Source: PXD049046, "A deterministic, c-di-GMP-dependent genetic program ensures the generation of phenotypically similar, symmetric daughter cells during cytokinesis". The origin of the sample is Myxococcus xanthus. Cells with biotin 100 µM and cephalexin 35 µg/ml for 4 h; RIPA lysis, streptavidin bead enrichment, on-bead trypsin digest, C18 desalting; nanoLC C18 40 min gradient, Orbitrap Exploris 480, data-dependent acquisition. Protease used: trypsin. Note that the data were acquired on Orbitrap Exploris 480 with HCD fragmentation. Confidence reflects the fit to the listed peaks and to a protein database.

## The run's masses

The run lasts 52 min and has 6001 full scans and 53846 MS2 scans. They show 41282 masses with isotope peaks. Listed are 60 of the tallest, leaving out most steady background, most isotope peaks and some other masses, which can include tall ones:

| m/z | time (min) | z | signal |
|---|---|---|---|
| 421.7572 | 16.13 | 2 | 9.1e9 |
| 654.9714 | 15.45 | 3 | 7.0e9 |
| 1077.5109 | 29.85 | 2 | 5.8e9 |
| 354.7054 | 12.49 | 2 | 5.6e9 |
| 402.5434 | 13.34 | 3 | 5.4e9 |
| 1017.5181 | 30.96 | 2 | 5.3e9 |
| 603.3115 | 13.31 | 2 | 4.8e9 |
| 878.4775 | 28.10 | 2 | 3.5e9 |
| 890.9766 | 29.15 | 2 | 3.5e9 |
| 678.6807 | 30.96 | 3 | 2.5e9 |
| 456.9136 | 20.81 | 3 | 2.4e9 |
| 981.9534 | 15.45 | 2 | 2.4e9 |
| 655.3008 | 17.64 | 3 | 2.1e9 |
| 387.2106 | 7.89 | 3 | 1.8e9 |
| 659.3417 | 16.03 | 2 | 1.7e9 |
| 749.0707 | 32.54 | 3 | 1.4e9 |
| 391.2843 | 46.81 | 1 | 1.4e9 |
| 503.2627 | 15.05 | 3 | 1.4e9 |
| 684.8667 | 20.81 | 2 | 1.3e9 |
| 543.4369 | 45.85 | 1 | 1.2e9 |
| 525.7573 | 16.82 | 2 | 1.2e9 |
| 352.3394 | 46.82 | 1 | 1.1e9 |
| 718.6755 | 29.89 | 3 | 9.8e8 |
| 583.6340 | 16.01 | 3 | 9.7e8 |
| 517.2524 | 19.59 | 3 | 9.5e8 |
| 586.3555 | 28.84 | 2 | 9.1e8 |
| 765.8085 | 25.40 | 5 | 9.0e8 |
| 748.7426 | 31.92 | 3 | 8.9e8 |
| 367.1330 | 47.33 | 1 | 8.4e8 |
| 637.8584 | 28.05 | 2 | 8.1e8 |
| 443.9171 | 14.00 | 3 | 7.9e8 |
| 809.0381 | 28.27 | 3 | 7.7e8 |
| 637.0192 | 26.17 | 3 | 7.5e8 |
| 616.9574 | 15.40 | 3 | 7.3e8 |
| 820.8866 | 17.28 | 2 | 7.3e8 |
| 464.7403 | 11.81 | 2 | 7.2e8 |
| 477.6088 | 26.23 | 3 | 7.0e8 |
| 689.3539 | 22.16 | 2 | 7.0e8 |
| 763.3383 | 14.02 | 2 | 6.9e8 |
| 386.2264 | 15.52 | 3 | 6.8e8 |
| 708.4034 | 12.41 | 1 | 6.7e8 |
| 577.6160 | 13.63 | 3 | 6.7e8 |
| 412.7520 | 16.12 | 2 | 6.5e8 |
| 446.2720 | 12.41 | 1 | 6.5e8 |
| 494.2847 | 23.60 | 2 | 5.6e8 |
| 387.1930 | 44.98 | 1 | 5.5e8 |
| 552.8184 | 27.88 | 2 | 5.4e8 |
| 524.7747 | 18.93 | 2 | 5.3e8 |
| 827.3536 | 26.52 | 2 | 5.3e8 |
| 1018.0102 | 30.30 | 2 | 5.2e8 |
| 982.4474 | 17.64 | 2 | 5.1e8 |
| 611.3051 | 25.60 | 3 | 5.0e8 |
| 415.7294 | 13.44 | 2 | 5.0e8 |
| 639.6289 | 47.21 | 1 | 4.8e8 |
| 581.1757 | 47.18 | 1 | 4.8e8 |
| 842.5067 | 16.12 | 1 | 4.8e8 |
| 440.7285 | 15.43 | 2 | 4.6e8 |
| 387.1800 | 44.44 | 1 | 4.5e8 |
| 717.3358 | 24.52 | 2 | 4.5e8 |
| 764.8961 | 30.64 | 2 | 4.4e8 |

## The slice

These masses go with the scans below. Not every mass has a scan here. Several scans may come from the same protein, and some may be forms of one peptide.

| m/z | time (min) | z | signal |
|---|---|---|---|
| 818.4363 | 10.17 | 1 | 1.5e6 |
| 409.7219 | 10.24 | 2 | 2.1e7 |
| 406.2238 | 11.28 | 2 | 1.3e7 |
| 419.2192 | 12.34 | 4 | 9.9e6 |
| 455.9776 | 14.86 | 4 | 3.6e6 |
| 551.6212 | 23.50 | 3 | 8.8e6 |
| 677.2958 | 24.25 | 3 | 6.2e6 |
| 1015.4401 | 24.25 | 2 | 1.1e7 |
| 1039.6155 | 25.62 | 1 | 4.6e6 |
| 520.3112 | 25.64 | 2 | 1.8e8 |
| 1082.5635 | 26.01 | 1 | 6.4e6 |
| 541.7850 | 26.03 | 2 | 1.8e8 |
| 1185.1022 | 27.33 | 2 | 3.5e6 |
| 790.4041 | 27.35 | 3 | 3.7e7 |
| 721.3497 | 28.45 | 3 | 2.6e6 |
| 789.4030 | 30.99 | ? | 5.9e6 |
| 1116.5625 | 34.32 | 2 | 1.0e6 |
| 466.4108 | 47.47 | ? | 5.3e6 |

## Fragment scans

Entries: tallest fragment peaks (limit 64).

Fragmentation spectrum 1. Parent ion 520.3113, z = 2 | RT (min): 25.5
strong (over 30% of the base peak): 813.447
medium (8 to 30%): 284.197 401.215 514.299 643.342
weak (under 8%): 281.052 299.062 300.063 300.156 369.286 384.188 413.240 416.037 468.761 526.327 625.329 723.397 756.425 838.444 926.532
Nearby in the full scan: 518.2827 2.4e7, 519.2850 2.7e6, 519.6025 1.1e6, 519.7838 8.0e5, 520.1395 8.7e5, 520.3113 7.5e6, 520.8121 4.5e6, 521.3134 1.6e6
Annotated peaks: y(3) +PER at 401.22, y(4) +I at 514.30, y(5) +E at 643.34, y(6) +L at 756.43, y(7) +G at 813.45, y(8) +I at 926.53, b(3) +LIG at 284.20, b(5) +LE at 526.33, y(3)-NH3 at 384.19, y(5)-H2O at 625.33, int(GLE) at 300.16, int(IGLE) at 413.24
Proposed sequence: LIGLEIPER - 0.99
Source protein: NADH-quinone oxidoreductase subunit D (nuoD, Q1D8S7)

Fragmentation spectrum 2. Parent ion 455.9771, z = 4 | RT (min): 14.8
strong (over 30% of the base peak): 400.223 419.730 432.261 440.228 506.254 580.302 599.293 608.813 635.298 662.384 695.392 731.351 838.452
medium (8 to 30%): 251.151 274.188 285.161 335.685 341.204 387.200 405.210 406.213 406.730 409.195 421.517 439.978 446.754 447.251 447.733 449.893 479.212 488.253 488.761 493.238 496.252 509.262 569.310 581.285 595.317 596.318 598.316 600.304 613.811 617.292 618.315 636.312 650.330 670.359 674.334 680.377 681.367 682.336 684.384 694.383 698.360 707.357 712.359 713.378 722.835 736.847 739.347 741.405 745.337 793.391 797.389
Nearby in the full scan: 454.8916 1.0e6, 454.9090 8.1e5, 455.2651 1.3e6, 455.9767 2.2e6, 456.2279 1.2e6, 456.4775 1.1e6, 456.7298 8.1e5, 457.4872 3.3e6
Annotated peaks: y(2) +VR at 274.19, y(4) +GT at 432.26, y(5) +H at 569.31, y(5)++ at 285.16, y(6) +T at 670.36, y(6)++ at 335.69, y(7) +A at 741.41, y(8) +P at 838.45, y(8)++ at 419.73, y(9)++ +H at 488.25, y(11)++ +PS at 580.30, y(11)+++ at 387.20, y(12)++ +G at 608.81, y(12)+++ at 406.21, y(13)++ +M at 674.33, y(13)+++ at 449.89, y(14)++ +N at 731.35, y(12)-NH3++ at 600.30, y(14)-NH3++ at 722.84, precursor-CH4SO++++ at 439.98, precursor-CH4SO++++ iso1 at 440.23
Proposed sequence: M(+15.99)VINMGPSHPATHGTVR - 0.60 / MVINM(+15.99)GPSHPATHGTVR - 0.35
The doubt is over which residue is modified.
Source protein: NADH-quinone oxidoreductase subunit D (nuoD, Q1D8S7)

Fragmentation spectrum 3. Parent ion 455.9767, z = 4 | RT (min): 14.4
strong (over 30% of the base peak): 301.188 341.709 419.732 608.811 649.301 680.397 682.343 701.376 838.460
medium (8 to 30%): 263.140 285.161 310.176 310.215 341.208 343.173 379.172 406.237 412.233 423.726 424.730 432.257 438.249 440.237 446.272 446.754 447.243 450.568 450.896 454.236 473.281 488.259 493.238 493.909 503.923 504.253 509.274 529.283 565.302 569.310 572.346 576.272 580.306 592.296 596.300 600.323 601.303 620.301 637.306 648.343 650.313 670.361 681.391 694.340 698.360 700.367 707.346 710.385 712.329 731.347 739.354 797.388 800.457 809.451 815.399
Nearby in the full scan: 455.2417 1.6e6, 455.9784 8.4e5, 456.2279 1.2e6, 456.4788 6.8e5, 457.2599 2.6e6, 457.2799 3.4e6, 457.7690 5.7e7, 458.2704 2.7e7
Annotated peaks: y(4) at 432.26, y(5) +H at 569.31, y(5)++ at 285.16, y(6) +T at 670.36, y(8) +PA at 838.46, y(8)++ at 419.73, y(9)++ +H at 488.26, y(11)++ +PS at 580.31, y(12)++ +G at 608.81, y(13)++ +M(+15.99) at 682.34, y(14)++ +N at 739.35, y(14)+++ at 493.24, b(11)++ at 576.27, b(4)-H2O at 440.24, int(GPSH) at 379.17
Proposed sequence: MVINM(+15.99)GPSHPATHGTVR - 0.95
Source protein: NADH-quinone oxidoreductase subunit D (nuoD, Q1D8S7)

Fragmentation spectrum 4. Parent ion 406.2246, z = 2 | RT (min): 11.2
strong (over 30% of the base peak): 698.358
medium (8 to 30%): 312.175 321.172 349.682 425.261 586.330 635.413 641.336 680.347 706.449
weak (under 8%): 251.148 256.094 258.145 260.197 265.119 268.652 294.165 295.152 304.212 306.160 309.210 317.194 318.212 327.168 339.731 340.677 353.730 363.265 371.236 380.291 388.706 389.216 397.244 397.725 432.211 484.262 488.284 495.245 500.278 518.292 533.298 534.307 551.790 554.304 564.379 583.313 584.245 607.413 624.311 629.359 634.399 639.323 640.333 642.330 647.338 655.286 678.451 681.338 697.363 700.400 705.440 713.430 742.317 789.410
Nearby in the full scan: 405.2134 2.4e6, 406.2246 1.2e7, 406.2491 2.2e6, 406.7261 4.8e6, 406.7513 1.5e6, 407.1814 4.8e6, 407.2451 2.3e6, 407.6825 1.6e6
Annotated peaks: y(2) +HR at 312.18, y(3) +L at 425.26, y(4) +E at 554.30, y(5) +S at 641.34, y(5)++ at 321.17, y(6) +G at 698.36, y(6)++ at 349.68, b(3) +IGS at 258.15, y(2)-H2O at 294.17, y(2)-NH3 at 295.15, y(4)-H2O++ at 268.65, y(5)-NH3 at 624.31, y(6)-H2O at 680.35, y(6)-NH3 at 681.34, y(6)-H2O++ at 340.68, int(LH) at 251.15
Proposed sequence: IGSELHR - 0.99
Source protein: NADH-quinone oxidoreductase subunit D (nuoD, Q1D8S7)

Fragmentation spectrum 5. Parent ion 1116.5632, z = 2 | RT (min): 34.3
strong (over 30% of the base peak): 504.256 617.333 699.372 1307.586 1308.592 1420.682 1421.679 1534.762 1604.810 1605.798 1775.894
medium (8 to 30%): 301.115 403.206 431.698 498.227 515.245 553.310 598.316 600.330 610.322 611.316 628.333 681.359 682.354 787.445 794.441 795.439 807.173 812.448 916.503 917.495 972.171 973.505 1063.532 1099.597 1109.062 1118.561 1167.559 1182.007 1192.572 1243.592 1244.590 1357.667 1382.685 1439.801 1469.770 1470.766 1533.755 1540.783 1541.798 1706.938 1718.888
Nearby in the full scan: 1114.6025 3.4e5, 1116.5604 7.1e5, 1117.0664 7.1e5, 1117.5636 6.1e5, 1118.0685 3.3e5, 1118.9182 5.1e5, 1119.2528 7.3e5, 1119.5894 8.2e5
Annotated peaks: y(3) +NNR at 403.21, y(4) +T at 504.26, y(5) +L at 617.33, y(7) +GL at 787.45, y(9) +M(+15.99)E at 1063.53, y(10) +E at 1192.57, y(11) +D at 1307.59, y(12) +L at 1420.68, y(13) +L at 1533.76, y(14) +A at 1604.81, b(5) at 515.25, b(6) +L at 628.33, b(7) +A at 699.37, b(8) +L at 812.45, y(11)-CH4SO at 1243.59, y(13)-CH4SO at 1469.77, b(5)-NH3 at 498.23, b(6)-H2O at 610.32, b(6)-NH3 at 611.32, b(7)-H2O at 681.36, b(8)-H2O at 794.44, b(8)-NH3 at 795.44, int(DQG) at 301.12, y(11) iso1 at 1308.59, y(13)-CH4SO iso1 at 1470.77
Proposed sequence: TLDQGLALLDEM(+15.99)EGLLTNNR - 0.99
Source protein: NADH-quinone oxidoreductase subunit D (nuoD, Q1D8S7)

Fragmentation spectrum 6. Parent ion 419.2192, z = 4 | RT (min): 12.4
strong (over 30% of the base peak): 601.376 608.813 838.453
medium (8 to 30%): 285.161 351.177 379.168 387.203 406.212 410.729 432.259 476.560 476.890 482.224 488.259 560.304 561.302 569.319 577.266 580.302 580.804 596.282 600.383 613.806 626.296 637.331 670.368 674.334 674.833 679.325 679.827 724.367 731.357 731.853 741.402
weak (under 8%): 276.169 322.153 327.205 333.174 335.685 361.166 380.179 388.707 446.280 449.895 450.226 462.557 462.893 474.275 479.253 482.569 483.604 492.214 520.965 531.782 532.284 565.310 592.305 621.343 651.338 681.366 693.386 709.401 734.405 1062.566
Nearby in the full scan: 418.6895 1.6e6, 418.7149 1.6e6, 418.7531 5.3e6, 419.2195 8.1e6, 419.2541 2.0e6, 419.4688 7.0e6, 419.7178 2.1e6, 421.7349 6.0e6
Against scan 3, this peptide measures about 147.03 Da lighter. The peaks in common include that scan's y(4), y(5), y(5)++, y(6), y(8), y(9)++, y(11)++ and y(12)++.
Annotated peaks: y(4) at 432.26, y(5) +H at 569.32, y(5)++ at 285.16, y(6) +T at 670.37, y(6)++ at 335.69, y(7) +A at 741.40, y(8) +P at 838.45, y(9)++ +H at 488.26, y(10)++ +S at 531.78, y(11)++ +P at 580.30, y(11)+++ at 387.20, y(12)++ +G at 608.81, y(12)+++ at 406.21, y(13)++ +M at 674.33, y(13)+++ at 449.90, y(14)++ +N at 731.36, b(3) +VIN at 327.21, y(7)-NH3 at 724.37, y(8)-H2O++ at 410.73, y(9)-H2O++ at 479.25, int(PSH) at 322.15, y(13)+++ iso1 at 450.23, y(10)++ iso1 at 532.28, y(11)++ iso1 at 580.80, y(13)++ iso1 at 674.83, y(14)++ iso1 at 731.85
Proposed sequence: VINMGPSHPATHGTVR - 0.99
Source protein: NADH-quinone oxidoreductase subunit D (nuoD, Q1D8S7)

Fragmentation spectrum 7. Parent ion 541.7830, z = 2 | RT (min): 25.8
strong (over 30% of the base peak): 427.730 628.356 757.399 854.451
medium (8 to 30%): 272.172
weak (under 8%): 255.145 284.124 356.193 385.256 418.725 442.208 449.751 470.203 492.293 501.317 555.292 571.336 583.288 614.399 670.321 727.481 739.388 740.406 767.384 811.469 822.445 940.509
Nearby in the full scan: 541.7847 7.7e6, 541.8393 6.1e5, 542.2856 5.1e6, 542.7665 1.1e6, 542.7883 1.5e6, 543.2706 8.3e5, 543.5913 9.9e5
Annotated peaks: y(2) +PR at 272.17, y(3) +I at 385.26, y(4) +W at 571.34, y(5) +G at 628.36, y(6) +E at 757.40, y(7) +P at 854.45, y(7)++ at 427.73, y(2)-NH3 at 255.15, y(6)-H2O at 739.39, y(7)-H2O++ at 418.73, int(PEG) at 284.12, int(PEGW) at 470.20, int(PEGWI) at 583.29
Proposed sequence: DLPEGWIPR - 0.99
Source protein: NADH-quinone oxidoreductase subunit D (nuoD, Q1D8S7)

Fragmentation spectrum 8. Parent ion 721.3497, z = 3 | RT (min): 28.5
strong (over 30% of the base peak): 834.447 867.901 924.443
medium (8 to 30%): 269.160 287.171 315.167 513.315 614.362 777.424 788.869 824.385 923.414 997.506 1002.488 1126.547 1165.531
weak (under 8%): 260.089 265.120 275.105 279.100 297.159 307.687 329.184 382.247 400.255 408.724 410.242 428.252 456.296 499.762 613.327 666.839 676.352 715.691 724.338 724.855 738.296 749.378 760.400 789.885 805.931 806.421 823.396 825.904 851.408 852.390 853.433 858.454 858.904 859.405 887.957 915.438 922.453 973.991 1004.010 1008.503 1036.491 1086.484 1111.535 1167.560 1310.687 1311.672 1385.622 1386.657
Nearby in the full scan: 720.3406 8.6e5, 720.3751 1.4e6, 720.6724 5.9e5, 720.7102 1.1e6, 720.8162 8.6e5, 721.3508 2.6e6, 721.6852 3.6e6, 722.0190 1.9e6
Annotated peaks: y(4) at 456.30, y(5) +G at 513.32, y(6) +T at 614.36, y(6)++ at 307.69, y(7) +Y at 777.42, y(8) +G at 834.45, y(9) +Y at 997.51, y(10) +E at 1126.55, y(12) +AI at 1310.69, y(13)++ +D(+21.98) at 724.34, y(14)++ +E at 788.87, y(15)++ +A at 824.39, y(16)++ +S at 867.90, y(17)++ +I at 924.44, y(18)++ +V at 973.99, y(19)++ +G at 1002.49, b(4) at 315.17, b(5) +I at 428.25, b(10) at 923.41, b(11) +I at 1036.49, b(12) +E at 1165.53, b(14) +YG at 1385.62, y(7)-NH3 at 760.40, y(8)-H2O++ at 408.72, y(16)-H2O++ at 858.90, y(17)-H2O++ at 915.44, b(4)-H2O at 297.16, b(5)-H2O at 410.24, a(4) at 287.17, a(5) at 400.26, a(11) at 1008.50, int(YT) at 265.12, y(16)-H2O++ iso1 at 859.41
Proposed sequence: GTGVISAEDAIEYGYTGPALR with a sodium ion in place of a proton (+21.982 Da); the site is not settled - 0.90
Source protein: NADH-quinone oxidoreductase subunit D (nuoD, Q1D8S7)

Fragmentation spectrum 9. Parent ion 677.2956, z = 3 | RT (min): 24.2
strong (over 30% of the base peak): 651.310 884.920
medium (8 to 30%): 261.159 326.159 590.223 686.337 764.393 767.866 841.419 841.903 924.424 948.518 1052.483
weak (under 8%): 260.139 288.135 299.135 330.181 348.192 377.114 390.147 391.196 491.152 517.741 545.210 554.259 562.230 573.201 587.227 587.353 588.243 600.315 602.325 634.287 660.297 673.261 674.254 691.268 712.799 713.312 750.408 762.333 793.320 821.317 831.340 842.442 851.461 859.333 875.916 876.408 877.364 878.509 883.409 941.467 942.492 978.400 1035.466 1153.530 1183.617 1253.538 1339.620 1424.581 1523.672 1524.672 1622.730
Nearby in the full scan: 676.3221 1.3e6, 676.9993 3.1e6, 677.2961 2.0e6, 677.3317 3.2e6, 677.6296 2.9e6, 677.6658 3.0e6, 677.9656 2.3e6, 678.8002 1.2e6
Annotated peaks: y(3) +TDR at 391.20, y(4) +Y at 554.26, y(5) +P at 651.31, y(5)++ at 326.16, y(6) +L at 764.39, y(7) +C(+57.02) at 924.42, y(8) +Q at 1052.48, y(9) +T at 1153.53, y(10) +W at 1339.62, b(3) +SC(+57.02)E at 377.11, b(4) +N at 491.15, b(5) +V at 590.22, b(6) +T at 691.27, b(8) +WT at 978.40, y(5)-NH3 at 634.29, y(8)-NH3 at 1035.47, y(8)-H2O++ at 517.74, b(5)-NH3 at 573.20, b(6)-H2O at 673.26, b(7)-H2O at 859.33, a(5) at 562.23, int(TW-CO) at 260.14, int(TW) at 288.14, int(TQC(+57.02)) at 390.15
Proposed sequence: SC(+57.02)ENVTWTQC(+57.02)LPYTDR - 0.99
Source protein: NADH-quinone oxidoreductase subunit D (nuoD, Q1D8S7)
Another precursor seems to contribute: FISFYGDNHPTYAGNVVK/3 at m/z 677.00, with b(2) at 261.16, b(3) at 348.19, y(6) at 587.35, y(8) at 851.46, y(9) at 948.52

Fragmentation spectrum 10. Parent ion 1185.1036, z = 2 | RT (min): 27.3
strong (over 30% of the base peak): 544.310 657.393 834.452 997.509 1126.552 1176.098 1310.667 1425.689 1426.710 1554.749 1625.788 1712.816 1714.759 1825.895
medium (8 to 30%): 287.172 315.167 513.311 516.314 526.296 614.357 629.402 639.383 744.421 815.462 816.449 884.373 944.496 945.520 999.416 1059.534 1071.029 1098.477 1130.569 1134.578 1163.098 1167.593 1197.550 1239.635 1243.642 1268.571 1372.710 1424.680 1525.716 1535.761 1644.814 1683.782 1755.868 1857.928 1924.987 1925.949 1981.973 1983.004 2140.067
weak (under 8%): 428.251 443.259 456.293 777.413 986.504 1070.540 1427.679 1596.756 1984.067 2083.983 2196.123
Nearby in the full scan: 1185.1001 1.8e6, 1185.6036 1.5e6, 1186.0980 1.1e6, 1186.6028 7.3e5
Against scan 8, the neutral mass is about 207.17 Da heavier. Shared peaks include that scan's y(4), y(5), y(6), y(7), y(8), y(9), y(10) and y(12). Moved by the same mass: that scan's b(10) to 1130.57 (b(12) here), b(11) to 1243.64 (b(13) here), b(12) to 1372.71 (b(14) here).
Annotated peaks: y(4) at 456.29, y(5) +G at 513.31, y(6) +T at 614.36, y(7) +Y at 777.41, y(8) +G at 834.45, y(9) +Y at 997.51, y(10) +E at 1126.55, y(11) +I at 1239.64, y(12) +A at 1310.67, y(13) +D at 1425.69, y(14) +E at 1554.75, y(15) +A at 1625.79, y(16) +S at 1712.82, y(17) +I at 1825.90, y(18) +V at 1924.99, y(19) +G at 1981.97, y(21) +GT at 2140.07, y(21)++ at 1070.54, y(22)++ +K at 1134.58, b(3) +TKG at 287.17, b(6) +TGV at 544.31, b(7) +I at 657.39, b(8) +S at 744.42, b(9) +A at 815.46, b(10) +E at 944.50, b(11) +D at 1059.53, b(12) +A at 1130.57, b(13) +I at 1243.64, b(14) +E at 1372.71, b(15) +Y at 1535.76, b(17) +GY at 1755.87, y(8)-H2O at 816.45, b(6)-H2O at 526.30, b(7)-H2O at 639.38, a(6) at 516.31, a(7) at 629.40, precursor-H2O++ at 1176.10, int(GTGV) at 315.17
Proposed sequence: TKGTGVISAEDAIEYGYTGPALR - 0.99
Source protein: NADH-quinone oxidoreductase subunit D (nuoD, Q1D8S7)

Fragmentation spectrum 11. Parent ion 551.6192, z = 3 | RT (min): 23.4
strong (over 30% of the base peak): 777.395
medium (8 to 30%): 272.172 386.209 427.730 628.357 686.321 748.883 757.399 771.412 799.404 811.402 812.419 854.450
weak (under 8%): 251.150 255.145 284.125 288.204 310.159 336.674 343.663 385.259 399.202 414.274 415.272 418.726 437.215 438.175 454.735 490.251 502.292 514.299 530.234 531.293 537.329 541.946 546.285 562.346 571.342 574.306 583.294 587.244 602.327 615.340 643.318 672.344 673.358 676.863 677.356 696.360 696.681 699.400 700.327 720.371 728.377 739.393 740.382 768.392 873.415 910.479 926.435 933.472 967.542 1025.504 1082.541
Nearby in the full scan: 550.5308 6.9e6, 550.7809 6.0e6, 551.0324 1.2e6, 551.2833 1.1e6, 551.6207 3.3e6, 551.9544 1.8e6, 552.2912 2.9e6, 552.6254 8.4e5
Against scan 7, the neutral mass is about 570.28 Da heavier. Shared peaks include scan 7's y(2), y(3), y(4), y(5), y(6), y(7) and y(7)++.
Annotated peaks: y(2) +PR at 272.17, y(3) +I at 385.26, y(4) +W at 571.34, y(5) +G at 628.36, y(6) +E at 757.40, y(7) +P at 854.45, y(7)++ at 427.73, y(8) +L at 967.54, y(11)++ +NRD at 676.86, y(12)++ +S at 720.37, y(13)++ +G at 748.88, y(14)++ +G at 777.40, b(7) at 686.32, b(7)++ at 343.66, b(8) +L at 799.40, b(10) +PE at 1025.50, y(2)-NH3 at 255.15, y(6)-H2O at 739.39, y(6)-NH3 at 740.38, y(7)-H2O++ at 418.73, y(14)-H2O++ at 768.39, a(8) at 771.41, int(PEG) at 284.13
Proposed sequence: VGGSNRDLPEGWIPR - 0.99
Source protein: NADH-quinone oxidoreductase subunit D (nuoD, Q1D8S7)

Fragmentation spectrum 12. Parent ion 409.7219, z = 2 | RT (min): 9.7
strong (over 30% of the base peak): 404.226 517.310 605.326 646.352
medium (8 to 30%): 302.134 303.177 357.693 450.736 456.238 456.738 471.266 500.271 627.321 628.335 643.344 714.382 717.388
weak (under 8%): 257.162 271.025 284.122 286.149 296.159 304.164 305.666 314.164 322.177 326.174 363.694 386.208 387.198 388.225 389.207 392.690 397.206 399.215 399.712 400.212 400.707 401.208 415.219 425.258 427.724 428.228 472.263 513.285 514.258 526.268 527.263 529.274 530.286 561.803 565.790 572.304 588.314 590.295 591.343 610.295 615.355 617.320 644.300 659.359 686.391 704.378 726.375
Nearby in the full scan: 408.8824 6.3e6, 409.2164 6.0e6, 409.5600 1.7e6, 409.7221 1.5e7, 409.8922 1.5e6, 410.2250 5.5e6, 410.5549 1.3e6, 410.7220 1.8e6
Annotated peaks: y(3) +GAR at 303.18, y(4) +T at 404.23, y(5) +L at 517.31, y(6) +E at 646.35, y(7) +A at 717.39, b(3) +TAE at 302.13, b(4) +L at 415.22, y(3)-NH3 at 286.15, y(4)-NH3 at 387.20, y(6)-H2O at 628.34, b(3)-H2O at 284.12, b(4)-H2O at 397.21, precursor-NH3++ at 401.21
Proposed sequence: TAELTGAR - 0.99
Source protein: NADH-quinone oxidoreductase subunit D (nuoD, Q1D8S7)

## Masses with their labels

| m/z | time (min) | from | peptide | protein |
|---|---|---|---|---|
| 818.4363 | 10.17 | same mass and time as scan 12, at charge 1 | TAELTGAR | nuoD |
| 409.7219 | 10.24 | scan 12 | TAELTGAR | nuoD |
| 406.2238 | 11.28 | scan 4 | IGSELHR | nuoD |
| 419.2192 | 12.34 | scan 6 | VINMGPSHPATHGTVR | nuoD |
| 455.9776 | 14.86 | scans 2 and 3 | MVINM(+15.99)GPSHPATHGTVR | nuoD |
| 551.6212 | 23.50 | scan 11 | VGGSNRDLPEGWIPR | nuoD |
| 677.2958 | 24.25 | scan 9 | SC(+57.02)ENVTWTQC(+57.02)LPYTDR | nuoD |
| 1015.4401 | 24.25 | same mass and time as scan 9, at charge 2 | SC(+57.02)ENVTWTQC(+57.02)LPYTDR | nuoD |
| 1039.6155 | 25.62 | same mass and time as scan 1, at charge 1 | LIGLEIPER | nuoD |
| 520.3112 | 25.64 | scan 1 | LIGLEIPER | nuoD |
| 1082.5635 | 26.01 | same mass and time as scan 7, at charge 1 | DLPEGWIPR | nuoD |
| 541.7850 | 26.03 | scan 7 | DLPEGWIPR | nuoD |
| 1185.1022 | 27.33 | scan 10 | TKGTGVISAEDAIEYGYTGPALR | nuoD |
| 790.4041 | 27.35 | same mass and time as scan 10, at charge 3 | TKGTGVISAEDAIEYGYTGPALR | nuoD |
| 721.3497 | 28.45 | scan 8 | GTGVISAEDAIEYGYTGPALR with a sodium ion in place of a proton (+21.982 Da) (unlocalised) | nuoD |
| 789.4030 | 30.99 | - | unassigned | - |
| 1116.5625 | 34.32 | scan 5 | TLDQGLALLDEM(+15.99)EGLLTNNR | nuoD |
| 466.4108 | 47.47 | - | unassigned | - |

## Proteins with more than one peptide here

- Scans 1, 2, 3, 4, 5, 6, 7, 8, 9, 10, 11 and 12: 11 peptides of NADH-quinone oxidoreductase subunit D (nuoD, Q1D8S7). These scans cover residues 32-48, 75-90, 110-118, 125-131, 166-173, 181-195, 199-218 and 224-246 of its 415 residues.